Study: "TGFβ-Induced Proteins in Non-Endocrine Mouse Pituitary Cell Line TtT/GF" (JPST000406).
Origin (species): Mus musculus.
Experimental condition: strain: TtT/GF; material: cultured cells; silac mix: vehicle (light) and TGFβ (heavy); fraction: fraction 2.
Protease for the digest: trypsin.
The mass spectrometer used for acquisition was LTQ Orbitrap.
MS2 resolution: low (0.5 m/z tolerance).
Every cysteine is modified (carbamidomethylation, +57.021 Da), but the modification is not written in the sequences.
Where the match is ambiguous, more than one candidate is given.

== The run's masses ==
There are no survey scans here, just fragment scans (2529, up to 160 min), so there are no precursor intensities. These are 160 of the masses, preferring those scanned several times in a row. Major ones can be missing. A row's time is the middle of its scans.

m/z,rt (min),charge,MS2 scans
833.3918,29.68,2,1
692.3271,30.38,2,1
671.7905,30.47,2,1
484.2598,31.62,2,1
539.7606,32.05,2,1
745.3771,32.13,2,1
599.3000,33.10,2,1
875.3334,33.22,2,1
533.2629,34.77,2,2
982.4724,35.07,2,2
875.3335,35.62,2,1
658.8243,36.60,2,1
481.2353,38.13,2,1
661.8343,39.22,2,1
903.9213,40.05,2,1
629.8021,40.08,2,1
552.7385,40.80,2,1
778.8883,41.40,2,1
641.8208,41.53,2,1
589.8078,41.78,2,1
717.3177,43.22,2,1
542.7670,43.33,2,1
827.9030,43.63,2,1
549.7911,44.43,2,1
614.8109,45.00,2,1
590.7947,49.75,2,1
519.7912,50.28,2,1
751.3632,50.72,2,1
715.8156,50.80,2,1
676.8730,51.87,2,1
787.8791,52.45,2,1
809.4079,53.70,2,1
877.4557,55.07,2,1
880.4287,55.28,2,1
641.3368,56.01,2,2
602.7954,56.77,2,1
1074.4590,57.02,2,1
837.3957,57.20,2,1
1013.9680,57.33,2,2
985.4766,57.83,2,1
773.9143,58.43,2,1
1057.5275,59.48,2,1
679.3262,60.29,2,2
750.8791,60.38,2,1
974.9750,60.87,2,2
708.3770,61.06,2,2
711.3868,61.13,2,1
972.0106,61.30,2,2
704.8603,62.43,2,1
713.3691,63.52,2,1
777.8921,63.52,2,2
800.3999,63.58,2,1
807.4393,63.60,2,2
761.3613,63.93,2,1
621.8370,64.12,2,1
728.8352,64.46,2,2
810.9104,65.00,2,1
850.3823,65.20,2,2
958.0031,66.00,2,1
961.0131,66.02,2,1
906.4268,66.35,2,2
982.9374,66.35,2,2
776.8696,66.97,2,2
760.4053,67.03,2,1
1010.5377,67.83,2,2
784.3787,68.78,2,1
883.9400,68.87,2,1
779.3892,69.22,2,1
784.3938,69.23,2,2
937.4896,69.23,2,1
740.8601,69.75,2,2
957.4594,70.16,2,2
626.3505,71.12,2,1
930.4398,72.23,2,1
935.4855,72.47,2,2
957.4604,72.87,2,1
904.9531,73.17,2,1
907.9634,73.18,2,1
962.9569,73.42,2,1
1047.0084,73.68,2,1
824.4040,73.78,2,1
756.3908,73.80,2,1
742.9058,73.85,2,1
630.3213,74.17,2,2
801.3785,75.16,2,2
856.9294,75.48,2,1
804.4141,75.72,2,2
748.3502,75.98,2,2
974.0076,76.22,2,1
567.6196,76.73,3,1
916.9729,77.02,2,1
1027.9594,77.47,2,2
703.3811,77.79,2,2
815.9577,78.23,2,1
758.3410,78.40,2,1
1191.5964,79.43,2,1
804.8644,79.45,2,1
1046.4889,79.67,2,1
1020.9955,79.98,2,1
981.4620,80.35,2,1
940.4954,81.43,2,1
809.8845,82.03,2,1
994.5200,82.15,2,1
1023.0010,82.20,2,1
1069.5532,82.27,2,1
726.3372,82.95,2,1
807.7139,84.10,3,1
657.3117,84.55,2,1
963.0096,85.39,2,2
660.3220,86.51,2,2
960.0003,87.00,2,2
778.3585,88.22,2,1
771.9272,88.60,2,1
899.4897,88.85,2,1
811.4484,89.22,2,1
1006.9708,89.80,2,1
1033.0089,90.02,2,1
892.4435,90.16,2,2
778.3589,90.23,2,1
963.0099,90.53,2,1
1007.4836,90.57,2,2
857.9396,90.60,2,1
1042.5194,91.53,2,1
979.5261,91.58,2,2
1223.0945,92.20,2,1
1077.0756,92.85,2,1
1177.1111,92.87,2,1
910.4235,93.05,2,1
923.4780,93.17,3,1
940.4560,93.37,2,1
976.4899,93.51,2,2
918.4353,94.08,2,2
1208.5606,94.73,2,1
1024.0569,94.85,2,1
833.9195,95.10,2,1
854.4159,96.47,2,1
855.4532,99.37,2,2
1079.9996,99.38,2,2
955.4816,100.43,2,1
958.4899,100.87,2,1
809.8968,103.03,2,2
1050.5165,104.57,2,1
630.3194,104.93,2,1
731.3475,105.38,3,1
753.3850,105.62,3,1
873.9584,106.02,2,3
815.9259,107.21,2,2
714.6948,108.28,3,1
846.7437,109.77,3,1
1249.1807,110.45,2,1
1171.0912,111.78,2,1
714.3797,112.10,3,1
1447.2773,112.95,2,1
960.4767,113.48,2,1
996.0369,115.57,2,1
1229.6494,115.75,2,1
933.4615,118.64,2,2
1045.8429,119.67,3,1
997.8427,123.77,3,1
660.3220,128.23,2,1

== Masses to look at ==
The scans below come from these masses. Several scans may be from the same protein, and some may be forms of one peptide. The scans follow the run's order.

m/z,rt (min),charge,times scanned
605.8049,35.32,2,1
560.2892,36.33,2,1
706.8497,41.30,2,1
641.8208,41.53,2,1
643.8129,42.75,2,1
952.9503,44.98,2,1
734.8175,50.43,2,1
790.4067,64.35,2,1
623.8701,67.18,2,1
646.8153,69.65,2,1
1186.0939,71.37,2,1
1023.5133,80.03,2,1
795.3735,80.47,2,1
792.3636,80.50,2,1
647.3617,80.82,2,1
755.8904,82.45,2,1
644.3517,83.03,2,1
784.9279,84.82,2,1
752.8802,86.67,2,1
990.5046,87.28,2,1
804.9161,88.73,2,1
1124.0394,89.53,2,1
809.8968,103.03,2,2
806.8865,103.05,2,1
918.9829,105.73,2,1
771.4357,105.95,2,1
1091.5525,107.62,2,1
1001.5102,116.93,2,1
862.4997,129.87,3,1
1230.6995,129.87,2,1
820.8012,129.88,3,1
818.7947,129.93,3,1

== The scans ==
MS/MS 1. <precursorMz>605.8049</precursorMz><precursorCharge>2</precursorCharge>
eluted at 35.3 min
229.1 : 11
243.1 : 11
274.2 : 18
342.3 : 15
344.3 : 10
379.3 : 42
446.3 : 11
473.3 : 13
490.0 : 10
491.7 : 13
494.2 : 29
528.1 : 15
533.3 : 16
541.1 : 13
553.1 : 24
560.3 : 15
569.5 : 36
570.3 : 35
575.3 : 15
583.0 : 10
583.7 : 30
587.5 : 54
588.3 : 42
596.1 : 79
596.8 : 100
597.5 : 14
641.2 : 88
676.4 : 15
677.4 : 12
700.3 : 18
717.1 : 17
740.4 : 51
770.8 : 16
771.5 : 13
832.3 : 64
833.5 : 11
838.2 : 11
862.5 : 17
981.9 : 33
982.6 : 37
Possible sequences:
#1 VENQVFDPEK(+6) (confidence 0.99)
Assignments: 229.1 b2+ | 379.3 y3+ | 491.7 y8++ | 494.2 y4+ | 553.1 b5-NH3+ | 570.3 b5+ | 596.8 precursor-H2O++ | 641.2 y5+ | 700.3 b6-NH3+ | 740.4 y6+ | 832.3 b7+ | 982.6 y8+

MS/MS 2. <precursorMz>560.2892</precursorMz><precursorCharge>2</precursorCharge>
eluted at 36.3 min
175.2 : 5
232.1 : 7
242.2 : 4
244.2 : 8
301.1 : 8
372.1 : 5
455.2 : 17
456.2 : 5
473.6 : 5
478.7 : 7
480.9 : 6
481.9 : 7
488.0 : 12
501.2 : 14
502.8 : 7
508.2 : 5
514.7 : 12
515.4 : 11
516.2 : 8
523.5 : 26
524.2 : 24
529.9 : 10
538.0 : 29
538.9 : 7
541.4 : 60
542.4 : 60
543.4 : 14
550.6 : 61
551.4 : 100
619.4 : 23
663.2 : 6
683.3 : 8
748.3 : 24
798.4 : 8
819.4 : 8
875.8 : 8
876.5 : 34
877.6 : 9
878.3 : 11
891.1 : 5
Possible sequences:
#1 NEGAEPDLIR(+6) (confidence 0.99)
Assignments: 244.2 b2+ | 301.1 b3+ | 372.1 b4+ | 501.2 b5+ | 551.4 precursor-H2O++ | 619.4 y5+ | 748.3 y6+ | 798.4 a8+ | 819.4 y7+ | 876.5 y8+ | 877.6 y8+ M+1

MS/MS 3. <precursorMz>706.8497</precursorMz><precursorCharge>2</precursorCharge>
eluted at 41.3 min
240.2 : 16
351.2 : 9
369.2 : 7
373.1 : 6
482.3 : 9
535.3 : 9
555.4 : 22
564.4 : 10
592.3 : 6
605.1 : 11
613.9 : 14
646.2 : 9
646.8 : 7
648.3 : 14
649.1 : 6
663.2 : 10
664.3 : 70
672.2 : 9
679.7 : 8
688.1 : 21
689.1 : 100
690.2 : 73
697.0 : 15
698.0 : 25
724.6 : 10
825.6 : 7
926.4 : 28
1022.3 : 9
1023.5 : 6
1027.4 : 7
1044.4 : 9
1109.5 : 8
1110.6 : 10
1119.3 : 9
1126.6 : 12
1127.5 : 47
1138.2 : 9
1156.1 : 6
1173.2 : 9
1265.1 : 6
Possible sequences:
#1 DAVSNTTNQLESK(+6) (confidence 0.99)
Assignments: 240.2 y2+ | 351.2 y3-H2O+ | 369.2 y3+ | 373.1 b4+ | 482.3 y4+ | 555.4 y10-H2O++ | 564.4 y10++ | 592.3 y5-H2O+ | 613.9 y11++ | 672.2 b7-NH3+ | 689.1 b7+ | 698.0 precursor-H2O++ | 724.6 y6+ | 825.6 y7+ | 926.4 y8+ | 1027.4 b10-NH3+ | 1044.4 b10+ | 1109.5 y10-H2O+ | 1110.6 y10-NH3+ | 1127.5 y10+

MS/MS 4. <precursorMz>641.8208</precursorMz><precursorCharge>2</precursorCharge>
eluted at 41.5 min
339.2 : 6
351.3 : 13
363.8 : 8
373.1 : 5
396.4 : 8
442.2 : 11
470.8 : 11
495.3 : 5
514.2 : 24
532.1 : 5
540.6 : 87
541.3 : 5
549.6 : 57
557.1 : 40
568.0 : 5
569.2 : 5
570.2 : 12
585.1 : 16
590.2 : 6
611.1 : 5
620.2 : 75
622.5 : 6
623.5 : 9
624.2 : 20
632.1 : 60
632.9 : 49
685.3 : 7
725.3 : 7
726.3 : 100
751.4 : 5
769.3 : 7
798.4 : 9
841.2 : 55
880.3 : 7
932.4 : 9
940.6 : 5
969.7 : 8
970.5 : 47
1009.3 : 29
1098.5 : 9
Possible sequences:
#1 LAQEDPDYGLR(+6) (confidence 0.99)
Assignments: 351.3 y3+ | 363.8 y6++ | 442.2 b4+ | 514.2 y4+ | 549.6 y9++ | 557.1 b5+ | 585.1 y10++ | 632.9 precursor-H2O++ | 726.3 y6+ | 751.4 b7-H2O+ | 769.3 b7+ | 841.2 y7+ | 932.4 b8+ | 970.5 y8+ | 1098.5 y9+

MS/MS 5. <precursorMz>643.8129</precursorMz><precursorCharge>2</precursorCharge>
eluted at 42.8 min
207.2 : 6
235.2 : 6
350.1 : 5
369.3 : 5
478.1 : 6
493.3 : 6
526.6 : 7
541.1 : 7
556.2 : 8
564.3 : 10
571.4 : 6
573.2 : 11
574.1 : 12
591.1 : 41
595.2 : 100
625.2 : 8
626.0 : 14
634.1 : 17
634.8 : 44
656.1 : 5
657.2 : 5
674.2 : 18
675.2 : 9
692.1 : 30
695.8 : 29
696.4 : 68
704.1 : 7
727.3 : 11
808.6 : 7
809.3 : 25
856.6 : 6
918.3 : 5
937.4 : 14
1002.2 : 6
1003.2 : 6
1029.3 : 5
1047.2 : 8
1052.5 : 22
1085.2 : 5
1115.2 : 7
Possible sequences:
#1 SFDQLTPEESK(+6) (confidence 0.99)
Assignments: 235.2 b2+ | 350.1 b3+ | 369.3 y3+ | 478.1 b4+ | 526.6 y9++ | 573.2 b5-H2O+ | 574.1 b5-NH3+ | 591.1 b5+ | 595.2 y5+ | 634.8 precursor-H2O++ | 674.2 b6-H2O+ | 692.1 b6+ | 696.4 y6+ | 809.3 y7+ | 918.3 b8+ | 937.4 y8+ | 1029.3 b9-H2O+ | 1047.2 b9+ | 1052.5 y9+

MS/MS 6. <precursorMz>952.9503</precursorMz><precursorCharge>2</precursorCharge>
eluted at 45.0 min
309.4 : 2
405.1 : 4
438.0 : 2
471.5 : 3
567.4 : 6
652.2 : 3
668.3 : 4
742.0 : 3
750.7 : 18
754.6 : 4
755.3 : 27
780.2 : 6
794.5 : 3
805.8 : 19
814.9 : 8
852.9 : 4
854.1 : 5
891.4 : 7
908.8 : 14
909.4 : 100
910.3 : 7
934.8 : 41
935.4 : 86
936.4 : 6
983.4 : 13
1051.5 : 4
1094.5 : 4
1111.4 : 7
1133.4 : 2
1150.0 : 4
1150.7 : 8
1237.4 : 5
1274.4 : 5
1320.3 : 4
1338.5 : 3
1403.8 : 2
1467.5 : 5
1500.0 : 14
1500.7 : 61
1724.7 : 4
Possible sequences:
#1 LYQPEYQEVSTEEQR(+6) (confidence 0.99)
Assignments: 405.1 b3+ | 438.0 y3+ | 567.4 y4+ | 668.3 y5+ | 742.0 y12-H2O++ | 750.7 y12++ | 755.3 y6+ | 794.5 b6+ | 805.8 y13-H2O++ | 814.9 y13++ | 983.4 y8+ | 1051.5 b8+ | 1094.5 y9-NH3+ | 1111.4 y9+ | 1133.4 b9-NH3+ | 1150.7 b9+ | 1237.4 b10+ | 1274.4 y10+ | 1320.3 b11-H2O+ | 1338.5 b11+ | 1467.5 b12+ | 1500.7 y12+ | 1724.7 b14+

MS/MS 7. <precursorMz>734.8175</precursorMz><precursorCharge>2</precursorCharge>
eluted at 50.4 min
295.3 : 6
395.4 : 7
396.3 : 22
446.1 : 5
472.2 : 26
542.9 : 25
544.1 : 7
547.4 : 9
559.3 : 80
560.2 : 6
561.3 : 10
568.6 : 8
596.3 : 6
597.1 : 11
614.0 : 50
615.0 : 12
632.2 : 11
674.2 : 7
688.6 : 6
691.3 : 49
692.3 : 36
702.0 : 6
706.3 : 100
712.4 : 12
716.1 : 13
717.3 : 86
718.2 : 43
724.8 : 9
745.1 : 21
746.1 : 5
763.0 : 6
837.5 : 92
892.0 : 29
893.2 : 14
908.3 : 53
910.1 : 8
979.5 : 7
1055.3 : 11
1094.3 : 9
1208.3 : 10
Possible sequences:
#1 EMNDAAMFYTNR(+6) (confidence 0.99)
Assignments: 295.3 y2+ | 396.3 y3+ | 472.2 b4-H2O+ | 559.3 y4+ | 560.2 y4+ M+1 | 561.3 b5+ | 632.2 b6+ | 706.3 y5+ | 745.1 b7-H2O+ | 746.1 b7-H2O+ M+1 | 763.0 b7+ | 837.5 y6+ | 908.3 y7+ | 910.1 b8+ | 979.5 y8+ | 1055.3 b9-H2O+ | 1094.3 y9+ | 1208.3 y10+

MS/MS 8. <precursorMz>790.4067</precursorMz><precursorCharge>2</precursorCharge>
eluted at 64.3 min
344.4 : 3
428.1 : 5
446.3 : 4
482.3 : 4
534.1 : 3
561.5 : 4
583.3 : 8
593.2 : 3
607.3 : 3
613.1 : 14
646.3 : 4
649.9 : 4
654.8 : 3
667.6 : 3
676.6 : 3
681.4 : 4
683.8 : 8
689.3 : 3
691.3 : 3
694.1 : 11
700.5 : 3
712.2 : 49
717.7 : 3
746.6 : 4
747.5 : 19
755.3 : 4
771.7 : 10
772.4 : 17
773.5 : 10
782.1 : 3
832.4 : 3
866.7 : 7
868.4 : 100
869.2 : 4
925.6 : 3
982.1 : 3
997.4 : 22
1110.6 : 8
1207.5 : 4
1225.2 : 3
Possible sequences:
#1 AALVDLEPGTMDSVR(+6) (confidence 0.99)
Assignments: 482.3 y4+ | 583.3 b6+ | 613.1 y5+ or y11++ | 712.2 b7+ | 868.4 y8+ | 869.2 y8+ M+1 | 997.4 y9+ | 1110.6 y10+ | 1207.5 y11-H2O+

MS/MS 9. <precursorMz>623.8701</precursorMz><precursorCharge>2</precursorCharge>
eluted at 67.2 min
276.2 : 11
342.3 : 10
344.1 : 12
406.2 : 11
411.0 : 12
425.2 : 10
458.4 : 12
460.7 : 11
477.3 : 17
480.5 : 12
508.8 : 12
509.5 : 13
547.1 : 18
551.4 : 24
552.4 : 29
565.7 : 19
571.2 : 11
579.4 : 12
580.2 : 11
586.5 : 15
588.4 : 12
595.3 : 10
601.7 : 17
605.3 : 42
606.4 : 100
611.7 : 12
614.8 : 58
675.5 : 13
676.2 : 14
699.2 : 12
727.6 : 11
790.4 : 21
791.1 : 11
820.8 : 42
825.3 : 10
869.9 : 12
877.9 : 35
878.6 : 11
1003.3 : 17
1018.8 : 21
Possible sequences:
#1 LDDINPTVLIK(+6) (confidence 0.99)
Assignments: 344.1 b3+ | 571.2 b5+ | 579.4 y5+ | 614.8 precursor-H2O++ | 676.2 y6+ | 790.4 y7+ | 1018.8 y9+

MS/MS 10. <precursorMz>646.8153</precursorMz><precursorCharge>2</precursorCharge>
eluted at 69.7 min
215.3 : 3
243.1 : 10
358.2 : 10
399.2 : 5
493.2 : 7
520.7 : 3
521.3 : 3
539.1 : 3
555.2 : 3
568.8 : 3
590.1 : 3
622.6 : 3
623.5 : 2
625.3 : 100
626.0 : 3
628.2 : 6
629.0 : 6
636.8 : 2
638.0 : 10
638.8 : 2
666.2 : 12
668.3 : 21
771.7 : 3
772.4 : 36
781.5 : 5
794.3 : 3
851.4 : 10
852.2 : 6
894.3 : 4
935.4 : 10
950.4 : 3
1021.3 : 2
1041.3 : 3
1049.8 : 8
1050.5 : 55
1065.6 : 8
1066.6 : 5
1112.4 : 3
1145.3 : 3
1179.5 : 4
Possible sequences:
#1 IEDYFPEFAR(+6) (confidence 0.99)
Assignments: 243.1 b2+ | 358.2 b3+ | 399.2 y3+ | 493.2 a4+ | 521.3 b4+ | 625.3 y5+ | 638.0 precursor-H2O++ | 668.3 b5+ | 772.4 y6+ | 894.3 b7+ | 935.4 y7+ | 1050.5 y8+ | 1112.4 b9+ | 1179.5 y9+

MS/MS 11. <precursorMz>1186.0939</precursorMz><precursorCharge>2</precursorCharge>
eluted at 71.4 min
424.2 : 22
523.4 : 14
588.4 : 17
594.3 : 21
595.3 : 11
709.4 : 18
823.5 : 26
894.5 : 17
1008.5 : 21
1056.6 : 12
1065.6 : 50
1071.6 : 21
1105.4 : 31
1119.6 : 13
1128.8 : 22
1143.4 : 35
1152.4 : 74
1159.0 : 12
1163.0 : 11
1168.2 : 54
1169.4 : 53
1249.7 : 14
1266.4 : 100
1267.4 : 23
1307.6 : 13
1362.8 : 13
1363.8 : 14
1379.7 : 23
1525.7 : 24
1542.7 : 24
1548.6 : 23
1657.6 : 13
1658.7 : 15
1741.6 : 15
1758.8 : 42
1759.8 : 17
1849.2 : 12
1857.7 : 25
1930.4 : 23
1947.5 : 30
Possible sequences:
#1 LTEAVVTDYLNSGNANDAVSGVR(+6) (confidence 0.99)
Assignments: 424.2 y4+ | 523.4 y5+ | 594.3 y6+ | 709.4 y7+ | 823.5 y8+ | 894.5 y9+ | 1008.5 y10+ | 1065.6 y11+ | 1105.4 b10+ | 1152.4 y12+ | 1266.4 y13+ | 1267.4 y13+ M+1 | 1363.8 b13+ | 1379.7 y14+ | 1525.7 y15-NH3+ | 1542.7 y15+ | 1548.6 b15+ | 1657.6 y16+ | 1658.7 y16+ M+1 | 1741.6 y17-NH3+ | 1758.8 y17+ | 1857.7 y18+

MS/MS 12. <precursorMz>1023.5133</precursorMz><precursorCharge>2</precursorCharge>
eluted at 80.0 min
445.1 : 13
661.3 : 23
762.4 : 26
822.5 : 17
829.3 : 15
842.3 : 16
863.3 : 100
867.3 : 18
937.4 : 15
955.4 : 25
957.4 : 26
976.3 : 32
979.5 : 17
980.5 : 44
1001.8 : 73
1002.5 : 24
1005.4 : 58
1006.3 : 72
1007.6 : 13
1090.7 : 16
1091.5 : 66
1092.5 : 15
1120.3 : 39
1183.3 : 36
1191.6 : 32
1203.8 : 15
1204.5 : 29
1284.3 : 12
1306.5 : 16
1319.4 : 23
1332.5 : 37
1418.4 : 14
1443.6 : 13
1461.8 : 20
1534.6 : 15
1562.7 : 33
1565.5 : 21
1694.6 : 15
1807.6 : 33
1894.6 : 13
Possible sequences:
#1 IQEITEQLDITTSEYEK(+6) (confidence 0.99)
Assignments: 445.1 y3+ | 661.3 y5+ | 762.4 y6+ | 829.3 y14-H2O++ | 842.3 b7+ | 863.3 y7+ | 937.4 b8-H2O+ | 955.4 b8+ | 976.3 y8+ | 1091.5 y9+ | 1092.5 y9+ M+1 | 1204.5 y10+ | 1332.5 y11+ | 1443.6 y12-H2O+ | 1461.8 y12+ | 1562.7 y13+

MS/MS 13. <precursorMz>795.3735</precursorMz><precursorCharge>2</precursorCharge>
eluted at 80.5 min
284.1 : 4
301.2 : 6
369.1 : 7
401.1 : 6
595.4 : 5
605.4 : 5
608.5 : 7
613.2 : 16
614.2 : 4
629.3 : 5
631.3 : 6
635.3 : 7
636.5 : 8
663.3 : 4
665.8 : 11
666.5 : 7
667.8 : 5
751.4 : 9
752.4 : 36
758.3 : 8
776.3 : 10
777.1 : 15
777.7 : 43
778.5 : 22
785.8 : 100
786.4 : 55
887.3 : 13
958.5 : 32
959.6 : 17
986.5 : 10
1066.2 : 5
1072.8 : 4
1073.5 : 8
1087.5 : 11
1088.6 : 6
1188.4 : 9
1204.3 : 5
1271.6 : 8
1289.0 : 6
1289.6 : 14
Possible sequences:
#1 WNTDSVEEFLSEK(+6) (confidence 0.99)
Assignments: 284.1 b2-NH3+ | 301.2 b2+ | 369.1 y3+ | 629.3 y5+ | 758.3 y6+ | 786.4 precursor-H2O++ | 887.3 y7+ | 986.5 y8+ | 1073.5 y9+ | 1188.4 y10+ | 1204.3 b10-NH3+ | 1271.6 y11-H2O+ | 1289.6 y11+

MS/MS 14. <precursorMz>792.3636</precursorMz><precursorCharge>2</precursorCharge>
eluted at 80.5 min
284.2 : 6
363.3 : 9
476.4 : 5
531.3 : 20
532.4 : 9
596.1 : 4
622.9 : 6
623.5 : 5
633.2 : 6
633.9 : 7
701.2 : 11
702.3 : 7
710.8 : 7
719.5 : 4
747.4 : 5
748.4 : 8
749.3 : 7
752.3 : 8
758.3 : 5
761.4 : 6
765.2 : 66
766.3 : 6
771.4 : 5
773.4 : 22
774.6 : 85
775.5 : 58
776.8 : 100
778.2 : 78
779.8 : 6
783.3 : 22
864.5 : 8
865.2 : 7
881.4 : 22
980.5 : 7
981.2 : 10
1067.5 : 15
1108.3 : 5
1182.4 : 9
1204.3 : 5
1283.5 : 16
Relative to scan 13, this peptide measures about 6.02 Da lighter. Shifted by that mass: that scan's y3+ to 363.3, y5+ to 623.5, y6+ to 752.3, y7+ to 881.4, y8+ to 980.5.
Possible sequences:
#1 WNTDSVEEFLSEK (confidence 0.99)
Assignments: 284.2 b2-NH3+ | 363.3 y3+ | 476.4 y4+ | 623.5 y5+ | 752.3 y6+ | 783.3 precursor-H2O++ | 864.5 y7-NH3+ | 881.4 y7+ | 980.5 y8+ | 1067.5 y9+ | 1108.3 b9+ | 1182.4 y10+ | 1283.5 y11+

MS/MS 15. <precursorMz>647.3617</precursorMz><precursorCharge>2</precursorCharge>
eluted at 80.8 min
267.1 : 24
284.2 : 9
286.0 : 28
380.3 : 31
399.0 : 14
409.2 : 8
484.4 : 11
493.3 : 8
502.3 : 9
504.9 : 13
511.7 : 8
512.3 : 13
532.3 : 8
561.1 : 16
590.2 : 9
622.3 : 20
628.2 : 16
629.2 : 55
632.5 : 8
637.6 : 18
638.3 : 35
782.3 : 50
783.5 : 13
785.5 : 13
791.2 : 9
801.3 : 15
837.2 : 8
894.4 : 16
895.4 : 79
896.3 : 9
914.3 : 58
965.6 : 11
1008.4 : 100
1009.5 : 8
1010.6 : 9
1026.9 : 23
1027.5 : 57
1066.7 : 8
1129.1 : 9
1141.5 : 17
Possible sequences:
#1 DGIILCELINK(+6) (confidence 0.99)
Assignments: 267.1 y2+ | 286.0 b3+ | 380.3 y3+ | 399.0 b4+ | 493.3 y4+ | 504.9 y8++ | 512.3 b5+ | 590.2 y10++ | 622.3 y5+ | 638.3 precursor-H2O++ | 782.3 y6+ | 783.5 y6+ M+1 | 801.3 b7+ | 895.4 y7+ | 896.3 y7+ M+1 | 914.3 b8+ | 1008.4 y8+ | 1027.5 b9+ | 1141.5 b10+

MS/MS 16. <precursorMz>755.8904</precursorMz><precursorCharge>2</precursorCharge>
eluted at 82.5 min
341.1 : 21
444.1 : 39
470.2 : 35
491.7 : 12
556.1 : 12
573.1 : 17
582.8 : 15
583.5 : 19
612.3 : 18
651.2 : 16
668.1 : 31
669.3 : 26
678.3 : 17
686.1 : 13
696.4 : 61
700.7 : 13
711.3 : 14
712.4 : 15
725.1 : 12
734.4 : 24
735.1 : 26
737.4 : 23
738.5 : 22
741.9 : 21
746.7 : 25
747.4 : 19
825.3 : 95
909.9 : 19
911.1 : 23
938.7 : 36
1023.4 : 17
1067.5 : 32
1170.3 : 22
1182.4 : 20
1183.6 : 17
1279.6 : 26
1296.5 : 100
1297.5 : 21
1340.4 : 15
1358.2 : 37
Possible sequences:
#1 TLNDELEIIEGMK(+6) (confidence 0.99)
Assignments: 341.1 y3+ | 444.1 b4+ | 470.2 y4+ | 556.1 b5-NH3+ | 573.1 b5+ | 668.1 b6-H2O+ | 678.3 y6-H2O+ | 686.1 b6+ | 696.4 y6+ | 746.7 precursor-H2O++ | 825.3 y7+ | 938.7 y8+ | 1023.4 b9-H2O+ | 1067.5 y9+ | 1170.3 b10+ | 1182.4 y10+ | 1279.6 y11-NH3+ | 1296.5 y11+ | 1297.5 y11+ M+1 | 1340.4 b12-H2O+

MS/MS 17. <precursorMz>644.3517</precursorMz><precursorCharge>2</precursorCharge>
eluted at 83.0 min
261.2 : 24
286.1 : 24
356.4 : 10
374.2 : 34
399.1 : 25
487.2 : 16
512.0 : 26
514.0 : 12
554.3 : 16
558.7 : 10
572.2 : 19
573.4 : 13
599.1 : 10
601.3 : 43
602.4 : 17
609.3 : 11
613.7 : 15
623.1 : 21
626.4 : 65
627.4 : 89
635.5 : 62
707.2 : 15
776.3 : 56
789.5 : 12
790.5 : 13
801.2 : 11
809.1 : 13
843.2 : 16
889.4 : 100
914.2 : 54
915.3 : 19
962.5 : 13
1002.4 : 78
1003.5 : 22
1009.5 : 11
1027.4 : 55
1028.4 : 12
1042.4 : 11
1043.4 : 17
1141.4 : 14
Compared with scan 15, this peptide measures about 6.02 Da lighter. Recurring here: scan 15's b3+, b4+, b7+, b8+, b9+ and b10+. Moved by the same mass: scan 15's y2+ to 261.2, y3+ to 374.2, y4+ to 487.2, y6+ to 776.3, y7+ to 889.4.
Possible sequences:
#1 DGIILCELINK (confidence 0.99)
Assignments: 261.2 y2+ | 286.1 b3+ | 374.2 y3+ | 399.1 b4+ | 487.2 y4+ | 558.7 y9++ | 635.5 precursor-H2O++ | 776.3 y6+ | 801.2 b7+ | 889.4 y7+ | 914.2 b8+ | 915.3 b8+ M+1 | 1002.4 y8+ | 1003.5 y8+ M+1 | 1009.5 b9-H2O+ | 1027.4 b9+ | 1028.4 b9+ M+1 | 1141.4 b10+

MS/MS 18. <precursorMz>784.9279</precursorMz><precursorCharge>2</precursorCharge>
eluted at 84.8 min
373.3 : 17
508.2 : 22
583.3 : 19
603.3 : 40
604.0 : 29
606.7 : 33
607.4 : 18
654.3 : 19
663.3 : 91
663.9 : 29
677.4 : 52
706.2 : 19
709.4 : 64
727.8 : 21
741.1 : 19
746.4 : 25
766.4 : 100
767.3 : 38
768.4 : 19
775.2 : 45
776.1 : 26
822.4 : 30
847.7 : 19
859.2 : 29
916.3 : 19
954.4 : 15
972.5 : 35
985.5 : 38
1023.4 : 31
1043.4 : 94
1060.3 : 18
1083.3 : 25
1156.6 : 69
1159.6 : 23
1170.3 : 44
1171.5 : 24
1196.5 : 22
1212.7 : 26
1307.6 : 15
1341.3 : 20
Possible sequences:
#1 EIGLLADEIEIYGK(+6) (confidence 0.99)
Assignments: 373.3 y3+ | 508.2 b5-H2O+ | 663.9 y12++ | 954.4 b9+ | 972.5 y8+ | 1043.4 y9+ | 1083.3 b10+ | 1156.6 y10+ | 1196.5 b11+

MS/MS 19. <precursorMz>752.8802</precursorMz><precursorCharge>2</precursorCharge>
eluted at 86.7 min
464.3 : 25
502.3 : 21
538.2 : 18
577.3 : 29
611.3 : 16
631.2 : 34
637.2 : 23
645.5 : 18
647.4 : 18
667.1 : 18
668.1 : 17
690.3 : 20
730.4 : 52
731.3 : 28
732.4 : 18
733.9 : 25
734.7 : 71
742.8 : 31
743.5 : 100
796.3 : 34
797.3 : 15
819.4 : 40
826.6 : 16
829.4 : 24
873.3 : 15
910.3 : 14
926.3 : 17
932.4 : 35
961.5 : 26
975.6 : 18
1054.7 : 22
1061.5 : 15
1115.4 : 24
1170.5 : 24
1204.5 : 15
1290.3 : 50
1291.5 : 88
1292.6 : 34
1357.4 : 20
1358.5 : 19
Against scan 16, this peptide measures about 6.02 Da lighter. Shared peaks include that scan's b10+. Shifted by that mass: scan 16's y4+ to 464.3, y6+ to 690.3, y7+ to 819.4, y8+ to 932.4, y9+ to 1061.5.
Possible sequences:
#1 TLNDELEIIEGMK (confidence 0.99)
Assignments: 464.3 y4+ | 577.3 y5+ | 690.3 y6+ | 743.5 precursor-H2O++ | 819.4 y7+ | 910.3 b8-H2O+ | 932.4 y8+ | 1061.5 y9+ | 1170.5 b10+ | 1290.3 y11+

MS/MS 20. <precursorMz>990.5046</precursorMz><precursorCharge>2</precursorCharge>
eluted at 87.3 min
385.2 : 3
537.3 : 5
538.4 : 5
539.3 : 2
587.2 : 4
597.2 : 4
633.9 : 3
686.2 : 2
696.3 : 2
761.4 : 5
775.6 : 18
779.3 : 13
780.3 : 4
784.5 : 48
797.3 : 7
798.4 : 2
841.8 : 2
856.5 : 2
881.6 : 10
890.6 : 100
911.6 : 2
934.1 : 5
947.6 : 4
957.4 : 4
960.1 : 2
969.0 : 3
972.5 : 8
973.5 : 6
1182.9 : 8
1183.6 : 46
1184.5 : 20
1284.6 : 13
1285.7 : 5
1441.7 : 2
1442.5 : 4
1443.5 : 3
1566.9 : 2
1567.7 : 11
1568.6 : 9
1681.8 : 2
Possible sequences:
#1 LSPDPWTPETGLVTDAFK(+6) (confidence 0.99)
Assignments: 385.2 a4+ | 587.2 y5+ | 686.2 y6+ | 696.3 b6+ | 775.6 y14-H2O++ | 779.3 b7-H2O+ | 784.5 y14++ | 797.3 b7+ | 798.4 b7+ M+1 | 841.8 y15++ | 856.5 y8+ | 881.6 y16-H2O++ | 890.6 y16++ | 934.1 y17++ | 957.4 y9+ | 1183.6 y11+ | 1184.5 y11+ M+1 | 1284.6 y12+ | 1285.7 y12+ M+1 | 1567.7 y14+ | 1568.6 y14+ M+1

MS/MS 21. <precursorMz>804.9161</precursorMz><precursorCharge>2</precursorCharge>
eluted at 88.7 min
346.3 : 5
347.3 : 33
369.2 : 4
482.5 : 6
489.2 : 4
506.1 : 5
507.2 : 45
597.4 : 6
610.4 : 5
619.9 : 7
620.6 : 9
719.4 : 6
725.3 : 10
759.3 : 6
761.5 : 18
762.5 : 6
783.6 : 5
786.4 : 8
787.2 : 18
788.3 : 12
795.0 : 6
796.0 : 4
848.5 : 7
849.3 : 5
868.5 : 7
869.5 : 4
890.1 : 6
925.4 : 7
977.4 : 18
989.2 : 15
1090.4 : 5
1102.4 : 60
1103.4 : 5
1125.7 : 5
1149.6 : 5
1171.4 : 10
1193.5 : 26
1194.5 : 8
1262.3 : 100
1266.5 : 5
Possible sequences:
#1 IEEFLEEVLCPPK(+6) (confidence 0.99)
Assignments: 347.3 y3+ | 507.2 y4+ | 620.6 y5+ | 719.4 y6+ | 761.5 b6+ | 762.5 b6+ M+1 | 848.5 y7+ | 890.1 b7+ | 977.4 y8+ | 989.2 b8+ | 1090.4 y9+ | 1102.4 b9+ | 1103.4 b9+ M+1 | 1262.3 b10+

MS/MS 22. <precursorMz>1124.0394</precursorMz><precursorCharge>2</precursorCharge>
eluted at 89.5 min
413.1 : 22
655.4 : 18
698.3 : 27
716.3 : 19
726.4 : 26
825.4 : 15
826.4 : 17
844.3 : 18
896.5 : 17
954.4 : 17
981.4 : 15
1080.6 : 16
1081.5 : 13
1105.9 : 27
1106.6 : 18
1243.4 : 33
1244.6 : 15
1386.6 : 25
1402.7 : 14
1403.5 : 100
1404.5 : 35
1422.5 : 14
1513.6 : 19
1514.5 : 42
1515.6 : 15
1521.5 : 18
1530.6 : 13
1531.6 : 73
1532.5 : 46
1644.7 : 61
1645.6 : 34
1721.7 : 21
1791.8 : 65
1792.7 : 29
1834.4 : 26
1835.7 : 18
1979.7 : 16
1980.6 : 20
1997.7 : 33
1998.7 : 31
Possible sequences:
#1 LGDGLFLQCCEEVAELYPK(+6) (confidence 0.99)
Assignments: 413.1 y3+ | 655.4 y5+ | 698.3 b7-H2O+ | 716.3 b7+ | 726.4 y6+ | 825.4 y7+ | 826.4 b8-H2O+ | 844.3 b8+ | 896.5 y14++ | 954.4 y8+ | 981.4 y16++ | 1243.4 y10+ | 1244.6 y10+ M+1 | 1386.6 y11-NH3+ | 1403.5 y11+ | 1404.5 y11+ M+1 | 1422.5 b12+ | 1513.6 y12-H2O+ | 1521.5 b13+ | 1531.6 y12+ | 1532.5 y12+ M+1 | 1644.7 y13+ | 1645.6 y13+ M+1 | 1721.7 b15+ | 1791.8 y14+ | 1792.7 y14+ M+1 | 1979.7 b17-H2O+ | 1980.6 b17-H2O+ M+1 | 1997.7 b17+ | 1998.7 b17+ M+1

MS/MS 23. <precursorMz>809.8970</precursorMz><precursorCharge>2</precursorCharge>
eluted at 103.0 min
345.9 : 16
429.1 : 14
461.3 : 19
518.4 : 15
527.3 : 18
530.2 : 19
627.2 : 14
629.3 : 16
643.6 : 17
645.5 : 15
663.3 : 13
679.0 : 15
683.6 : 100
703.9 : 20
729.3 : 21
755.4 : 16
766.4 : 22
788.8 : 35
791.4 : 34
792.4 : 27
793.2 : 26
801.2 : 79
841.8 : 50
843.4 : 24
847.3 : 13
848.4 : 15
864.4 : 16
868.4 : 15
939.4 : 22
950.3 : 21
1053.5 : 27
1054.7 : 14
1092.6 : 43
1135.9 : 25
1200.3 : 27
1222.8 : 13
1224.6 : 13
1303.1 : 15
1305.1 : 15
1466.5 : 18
Possible sequences:
#1 GFDVFNALDLMENK(+6) (confidence 0.99)
Assignments: 461.3 y8-H2O++ | 518.4 y9-H2O++ | 527.3 y4+ | 663.3 b6-NH3+ | 755.4 y6+ | 801.2 precursor-H2O++ | 847.3 b8-NH3+ | 864.4 b8+ | 868.4 y7+ | 939.4 y8+ | 1053.5 y9+ | 1092.6 b10+ | 1200.3 y10+ | 1466.5 b13+

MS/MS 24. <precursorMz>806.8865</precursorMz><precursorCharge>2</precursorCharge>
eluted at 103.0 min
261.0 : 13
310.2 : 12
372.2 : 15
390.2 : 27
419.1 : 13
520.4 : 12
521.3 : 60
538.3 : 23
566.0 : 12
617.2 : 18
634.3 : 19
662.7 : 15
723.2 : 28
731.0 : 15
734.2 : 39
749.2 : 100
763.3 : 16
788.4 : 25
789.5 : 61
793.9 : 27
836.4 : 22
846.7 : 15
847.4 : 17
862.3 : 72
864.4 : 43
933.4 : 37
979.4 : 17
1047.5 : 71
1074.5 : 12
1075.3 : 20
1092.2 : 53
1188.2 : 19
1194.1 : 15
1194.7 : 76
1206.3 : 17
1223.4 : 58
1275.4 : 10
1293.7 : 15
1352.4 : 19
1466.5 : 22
Relative to scan 23, this peptide measures about 6.02 Da lighter. Recurring here: that scan's b8+, b10+ and b13+. Moved by the same mass: that scan's y4+ to 521.3, y6+ to 749.2, y7+ to 862.3, y8+ to 933.4, y9+ to 1047.5.
Possible sequences:
#1 GFDVFNALDLMENK (confidence 0.99)
Assignments: 261.0 y2+ | 372.2 y3-H2O+ | 390.2 y3+ | 419.1 b4+ | 521.3 y4+ | 538.3 a5+ | 617.2 y5-NH3+ | 634.3 y5+ | 734.2 b7-NH3+ | 749.2 y6+ | 836.4 a8+ | 847.4 b8-NH3+ | 862.3 y7+ | 864.4 b8+ | 933.4 y8+ | 979.4 b9+ | 1047.5 y9+ | 1074.5 b10-H2O+ | 1075.3 b10-NH3+ | 1092.2 b10+ | 1194.7 y10+ | 1223.4 b11+ | 1293.7 y11+ | 1352.4 b12+ | 1466.5 b13+

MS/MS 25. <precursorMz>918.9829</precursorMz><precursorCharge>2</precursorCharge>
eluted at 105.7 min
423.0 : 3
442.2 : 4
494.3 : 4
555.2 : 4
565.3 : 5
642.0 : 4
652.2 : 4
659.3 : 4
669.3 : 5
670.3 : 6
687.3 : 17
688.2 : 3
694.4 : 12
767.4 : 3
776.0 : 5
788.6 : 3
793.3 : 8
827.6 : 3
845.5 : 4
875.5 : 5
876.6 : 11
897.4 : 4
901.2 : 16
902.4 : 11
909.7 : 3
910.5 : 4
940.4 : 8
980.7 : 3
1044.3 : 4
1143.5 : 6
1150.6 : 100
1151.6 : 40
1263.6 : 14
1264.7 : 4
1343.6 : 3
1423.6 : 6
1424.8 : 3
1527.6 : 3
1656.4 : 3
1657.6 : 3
Possible sequences:
#1 GIDQCIPLFVEAALER(+6) (confidence 0.99)
Assignments: 423.0 y3+ | 494.3 y4+ | 565.3 y5+ | 659.3 a6+ | 669.3 b6-H2O+ | 670.3 b6-NH3+ | 687.3 b6+ | 688.2 b6+ M+1 | 694.4 y6+ | 793.3 y7+ | 897.4 b8+ | 940.4 y8+ | 1044.3 b9+ | 1143.5 b10+ | 1150.6 y10+ | 1151.6 y10+ M+1 | 1263.6 y11+ | 1264.7 y11+ M+1 | 1343.6 b12+ | 1423.6 y12+ | 1424.8 y12+ M+1 | 1527.6 b14+

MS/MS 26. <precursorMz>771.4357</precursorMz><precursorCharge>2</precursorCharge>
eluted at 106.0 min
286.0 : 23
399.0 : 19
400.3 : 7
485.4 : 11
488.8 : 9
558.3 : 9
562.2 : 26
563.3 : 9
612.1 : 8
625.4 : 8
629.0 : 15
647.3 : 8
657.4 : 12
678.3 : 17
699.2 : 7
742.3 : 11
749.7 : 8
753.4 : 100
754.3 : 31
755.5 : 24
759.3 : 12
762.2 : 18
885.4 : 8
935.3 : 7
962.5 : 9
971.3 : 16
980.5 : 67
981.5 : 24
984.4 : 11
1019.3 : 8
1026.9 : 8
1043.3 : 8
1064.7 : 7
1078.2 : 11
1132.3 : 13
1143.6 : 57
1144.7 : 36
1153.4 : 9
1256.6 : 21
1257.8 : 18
Possible sequences:
#1 DAVIYPILVEFTR(+6) (confidence 0.99)
Assignments: 286.0 b3+ | 399.0 b4+ | 558.3 y4+ | 562.2 b5+ | 563.3 b5+ M+1 | 629.0 y10++ | 657.4 y5+ | 678.3 y11++ | 753.4 y6-NH3+ | 754.3 y6-NH3+ M+1 | 762.2 precursor-H2O++ | 885.4 b8+ | 962.5 y8-H2O+ | 980.5 y8+ | 981.5 y8+ M+1 | 984.4 b9+ | 1143.6 y9+ | 1144.7 y9+ M+1 | 1256.6 y10+

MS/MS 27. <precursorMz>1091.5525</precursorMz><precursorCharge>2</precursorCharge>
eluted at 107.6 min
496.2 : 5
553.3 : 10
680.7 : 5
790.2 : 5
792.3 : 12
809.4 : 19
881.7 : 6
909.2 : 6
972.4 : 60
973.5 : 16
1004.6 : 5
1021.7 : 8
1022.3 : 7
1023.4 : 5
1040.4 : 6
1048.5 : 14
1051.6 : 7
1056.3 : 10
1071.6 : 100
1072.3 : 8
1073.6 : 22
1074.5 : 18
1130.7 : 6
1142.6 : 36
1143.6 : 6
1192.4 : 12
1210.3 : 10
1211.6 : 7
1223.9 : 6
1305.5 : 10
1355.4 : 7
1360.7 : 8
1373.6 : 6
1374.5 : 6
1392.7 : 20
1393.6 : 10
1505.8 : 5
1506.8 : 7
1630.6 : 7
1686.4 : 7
Possible sequences:
#1 VSVLDYLSYAVYQQGDLDK(+6) (confidence 0.99)
Assignments: 553.3 y5+ | 792.3 y7-NH3+ | 809.4 y7+ | 972.4 y8+ | 973.5 y8+ M+1 | 1022.3 b9-H2O+ | 1023.4 b9-H2O+ M+1 | 1040.4 b9+ | 1071.6 y9+ | 1142.6 y10+ | 1143.6 y10+ M+1 | 1192.4 b11-H2O+ | 1305.5 y11+ | 1373.6 b12+ | 1392.7 y12+ | 1393.6 y12+ M+1 | 1505.8 y13+

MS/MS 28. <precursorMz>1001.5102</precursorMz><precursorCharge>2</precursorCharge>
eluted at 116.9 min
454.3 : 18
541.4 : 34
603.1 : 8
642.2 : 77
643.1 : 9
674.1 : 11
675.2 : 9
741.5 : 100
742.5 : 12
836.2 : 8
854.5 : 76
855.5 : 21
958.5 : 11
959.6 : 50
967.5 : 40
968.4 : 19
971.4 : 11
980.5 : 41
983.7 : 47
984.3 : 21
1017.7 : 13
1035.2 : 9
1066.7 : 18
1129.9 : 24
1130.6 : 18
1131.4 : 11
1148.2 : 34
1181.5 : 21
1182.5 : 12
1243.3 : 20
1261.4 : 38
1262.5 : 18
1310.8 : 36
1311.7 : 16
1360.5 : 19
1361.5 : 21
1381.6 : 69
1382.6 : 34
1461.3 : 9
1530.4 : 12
Possible sequences:
#1 EMSCIAEDVIIVTSSLTK(+6) (confidence 0.99)
Assignments: 454.3 y4+ | 541.4 y5+ | 603.1 b5-H2O+ | 642.2 y6+ | 643.1 y6+ M+1 | 674.1 b6-H2O+ | 741.5 y7+ | 742.5 y7+ M+1 | 854.5 y8+ | 855.5 y8+ M+1 | 967.5 y9+ | 968.4 y9+ M+1 | 1035.2 b9+ | 1066.7 y10+ | 1130.6 b10-H2O+ | 1131.4 b10-H2O+ M+1 | 1148.2 b10+ | 1181.5 y11+ | 1182.5 y11+ M+1 | 1261.4 b11+ | 1262.5 b11+ M+1 | 1310.8 y12+ | 1311.7 y12+ M+1 | 1360.5 b12+ | 1381.6 y13+ | 1382.6 y13+ M+1

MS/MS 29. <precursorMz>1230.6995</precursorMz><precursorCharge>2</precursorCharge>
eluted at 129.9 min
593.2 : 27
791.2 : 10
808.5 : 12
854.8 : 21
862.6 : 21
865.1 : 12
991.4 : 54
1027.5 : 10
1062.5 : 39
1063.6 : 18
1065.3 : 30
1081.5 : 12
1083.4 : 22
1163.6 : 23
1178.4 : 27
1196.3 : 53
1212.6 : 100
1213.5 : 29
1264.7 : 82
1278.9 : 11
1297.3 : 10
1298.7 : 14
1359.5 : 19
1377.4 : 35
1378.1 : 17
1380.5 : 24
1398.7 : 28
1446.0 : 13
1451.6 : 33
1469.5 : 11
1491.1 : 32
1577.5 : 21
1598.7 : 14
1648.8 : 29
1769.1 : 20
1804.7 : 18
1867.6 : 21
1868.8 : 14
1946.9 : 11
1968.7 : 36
Possible sequences:
#1 TALLDAAGVASLLTTAEAVVTEIPK(+6) (confidence 0.99)
Assignments: 593.2 y5+ | 791.2 y7+ | 862.6 y8+ | 991.4 y9+ | 1062.5 y10+ | 1063.6 y10+ M+1 | 1065.3 b12-H2O+ | 1083.4 b12+ | 1163.6 y11+ | 1178.4 b13-H2O+ | 1196.3 b13+ | 1264.7 y12+ | 1377.4 y13+ | 1380.5 b15-H2O+ | 1398.7 b15+ | 1451.6 b16-H2O+ | 1469.5 b16+ | 1491.1 y14+ | 1577.5 y15+ | 1598.7 b17+ | 1648.8 y16+ | 1804.7 y18+ | 1946.9 y20+ | 1968.7 b21+

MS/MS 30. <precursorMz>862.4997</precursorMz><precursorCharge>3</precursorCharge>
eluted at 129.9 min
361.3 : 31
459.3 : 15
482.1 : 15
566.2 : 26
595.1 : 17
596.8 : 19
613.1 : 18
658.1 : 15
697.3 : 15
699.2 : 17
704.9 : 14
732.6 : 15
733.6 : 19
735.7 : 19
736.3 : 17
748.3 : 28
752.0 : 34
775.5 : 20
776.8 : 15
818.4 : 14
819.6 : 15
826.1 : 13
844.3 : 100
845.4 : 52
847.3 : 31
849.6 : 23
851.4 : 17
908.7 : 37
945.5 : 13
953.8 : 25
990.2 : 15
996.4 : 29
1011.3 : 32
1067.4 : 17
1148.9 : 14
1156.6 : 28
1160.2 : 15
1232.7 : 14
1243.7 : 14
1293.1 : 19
Possible sequences:
#1 DQAVENILLSPLVVASSLGLVSLGGK(+6) (confidence 0.75)
Assignments: 566.2 y6+ | 697.3 b13++ | 736.3 y8+ | 752.0 y16++ | 849.6 y9+ | 908.7 y19++ | 953.8 b19++ | 996.4 b9+ | 1160.2 b23++

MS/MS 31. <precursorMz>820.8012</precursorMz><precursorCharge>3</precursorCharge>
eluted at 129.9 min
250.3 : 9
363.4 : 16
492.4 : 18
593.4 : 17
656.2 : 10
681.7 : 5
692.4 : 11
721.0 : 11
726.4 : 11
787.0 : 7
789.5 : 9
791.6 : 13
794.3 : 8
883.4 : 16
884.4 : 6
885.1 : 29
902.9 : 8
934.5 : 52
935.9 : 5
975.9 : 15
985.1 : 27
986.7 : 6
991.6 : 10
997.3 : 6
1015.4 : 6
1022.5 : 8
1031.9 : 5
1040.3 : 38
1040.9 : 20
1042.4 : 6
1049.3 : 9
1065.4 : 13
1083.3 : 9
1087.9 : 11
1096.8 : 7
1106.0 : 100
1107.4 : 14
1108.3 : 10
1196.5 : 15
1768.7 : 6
The same neutral mass as scan 29, at another charge and at about the same time. Recurring here: that scan's b13+, y5+, y7+ and y9+.
Possible sequences:
#1 TALLDAAGVASLLTTAEAVVTEIPK(+6) (confidence 0.99)
Assignments: 250.3 y2+ | 363.4 y3+ | 492.4 y4+ | 593.4 y5+ | 656.2 b7+ | 692.4 y6+ | 726.4 b16-H2O++ | 789.5 y15++ | 791.6 y7+ | 794.3 b9-H2O+ | 883.4 b10+ | 884.4 b10+ M+1 | 885.1 b19++ | 902.9 y18++ | 934.5 b20++ | 975.9 b21-H2O++ | 985.1 b21++ | 991.6 y9+ | 1022.5 y21-H2O++ | 1031.9 y21++ | 1040.3 b22-H2O++ | 1087.9 y22++ | 1106.0 b23++ | 1196.5 b13+

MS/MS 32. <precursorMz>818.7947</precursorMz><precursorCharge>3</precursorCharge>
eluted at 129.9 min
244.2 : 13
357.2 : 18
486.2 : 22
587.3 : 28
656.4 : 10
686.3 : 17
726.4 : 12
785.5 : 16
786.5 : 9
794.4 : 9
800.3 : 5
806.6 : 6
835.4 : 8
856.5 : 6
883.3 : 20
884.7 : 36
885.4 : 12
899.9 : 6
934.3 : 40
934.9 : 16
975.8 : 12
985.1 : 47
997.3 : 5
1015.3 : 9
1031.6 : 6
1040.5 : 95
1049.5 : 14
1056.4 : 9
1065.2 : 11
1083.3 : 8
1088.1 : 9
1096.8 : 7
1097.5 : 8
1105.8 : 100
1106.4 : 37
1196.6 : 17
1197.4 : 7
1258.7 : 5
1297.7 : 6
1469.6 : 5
Compared with scan 31, this peptide measures about 6.02 Da lighter. The peaks in common include scan 31's b7+, b10+, b13+, b19++, b20++, b21++ and b23++. Moved by the same mass: scan 31's y2+ to 244.2, y3+ to 357.2, y4+ to 486.2, y5+ to 587.3, y6+ to 686.3.
Possible sequences:
#1 TALLDAAGVASLLTTAEAVVTEIPK (confidence 0.99)
Assignments: 244.2 y2+ | 357.2 y3+ | 486.2 y4+ | 587.3 y5+ | 656.4 b7+ | 686.3 y6+ | 726.4 b16-H2O++ | 785.5 y7+ | 794.4 b9-H2O+ | 800.3 b17++ | 835.4 b18++ | 856.5 y8+ | 883.3 b10+ | 884.7 b19++ | 899.9 y18++ | 934.3 b20++ | 985.1 b21++ | 1040.5 b22-H2O++ | 1049.5 b22++ | 1056.4 y10+ | 1083.3 b12+ | 1105.8 b23++ | 1196.6 b13+ | 1197.4 b13+ M+1 | 1258.7 y12+ | 1297.7 b14+ | 1469.6 b16+

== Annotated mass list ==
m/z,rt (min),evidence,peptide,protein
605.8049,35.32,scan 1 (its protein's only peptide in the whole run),VENQVFDPEK(+6),Tram2 (rests on one peptide)
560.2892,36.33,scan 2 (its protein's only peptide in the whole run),NEGAEPDLIR(+6),Stx8 (rests on one peptide)
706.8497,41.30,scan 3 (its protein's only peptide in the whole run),DAVSNTTNQLESK(+6),Ktn1 (rests on one peptide)
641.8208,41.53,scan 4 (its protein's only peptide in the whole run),LAQEDPDYGLR(+6),Cat (rests on one peptide)
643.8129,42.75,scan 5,SFDQLTPEESK(+6),Calu
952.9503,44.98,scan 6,LYQPEYQEVSTEEQR(+6),Hyou1
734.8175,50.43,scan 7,EMNDAAMFYTNR(+6),Cap1
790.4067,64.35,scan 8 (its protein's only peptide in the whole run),AALVDLEPGTMDSVR(+6),Tubb6 (rests on one peptide)
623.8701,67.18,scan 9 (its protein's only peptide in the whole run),LDDINPTVLIK(+6),Ptgs2 (rests on one peptide)
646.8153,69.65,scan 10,IEDYFPEFAR(+6),Gnas
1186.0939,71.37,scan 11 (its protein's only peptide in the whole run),LTEAVVTDYLNSGNANDAVSGVR(+6),Eif4g2 (rests on one peptide)
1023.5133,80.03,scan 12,IQEITEQLDITTSEYEK(+6),Hspd1
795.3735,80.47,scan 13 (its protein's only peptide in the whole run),WNTDSVEEFLSEK(+6),Selenof (rests on one peptide)
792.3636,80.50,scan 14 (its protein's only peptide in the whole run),WNTDSVEEFLSEK,Selenof (rests on one peptide)
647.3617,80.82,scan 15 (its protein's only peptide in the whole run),DGIILCELINK(+6),Cnn3 (rests on one peptide)
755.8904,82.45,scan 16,TLNDELEIIEGMK(+6),Hspd1
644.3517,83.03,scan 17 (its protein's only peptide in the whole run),DGIILCELINK,Cnn3 (rests on one peptide)
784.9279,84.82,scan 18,EIGLLADEIEIYGK(+6),Mthfd1l
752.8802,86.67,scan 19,TLNDELEIIEGMK,Hspd1
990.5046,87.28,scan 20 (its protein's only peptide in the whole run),LSPDPWTPETGLVTDAFK(+6),Acsl3 (rests on one peptide)
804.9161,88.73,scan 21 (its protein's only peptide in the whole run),IEEFLEEVLCPPK(+6),Clic4 (rests on one peptide)
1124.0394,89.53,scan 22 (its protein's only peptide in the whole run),LGDGLFLQCCEEVAELYPK(+6),Idh3b (rests on one peptide)
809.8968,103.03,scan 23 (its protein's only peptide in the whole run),GFDVFNALDLMENK(+6),Nmt1 (or a close relative) (rests on one peptide)
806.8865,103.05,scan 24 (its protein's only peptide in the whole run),GFDVFNALDLMENK,Nmt1 (or a close relative) (rests on one peptide)
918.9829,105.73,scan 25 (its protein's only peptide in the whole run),GIDQCIPLFVEAALER(+6),Ipo7 (rests on one peptide)
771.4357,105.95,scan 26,DAVIYPILVEFTR(+6),Hyou1
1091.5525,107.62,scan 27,VSVLDYLSYAVYQQGDLDK(+6),P4ha1
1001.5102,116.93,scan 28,EMSCIAEDVIIVTSSLTK(+6),Copg1
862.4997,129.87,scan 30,DQAVENILLSPLVVASSLGLVSLGGK(+6) (uncertain),"Serpinh1, if the peptide is right"
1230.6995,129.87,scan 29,TALLDAAGVASLLTTAEAVVTEIPK(+6),Hspd1
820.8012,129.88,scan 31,TALLDAAGVASLLTTAEAVVTEIPK(+6),Hspd1
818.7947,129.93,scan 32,TALLDAAGVASLLTTAEAVVTEIPK,Hspd1

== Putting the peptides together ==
- Scans 6 and 26: 2 peptides of Hypoxia up-regulated protein 1 (Hyou1, Q9JKR6). These scans cover residues 439-451 and 754-768 of its 999 residues.
- Scans 12, 16, 19, 29, 31 and 32: 3 peptides of 60 kDa heat shock protein, mitochondrial (Hspd1, P63038). These scans cover residues 206-218, 371-387 and 527-551 of its 573 residues.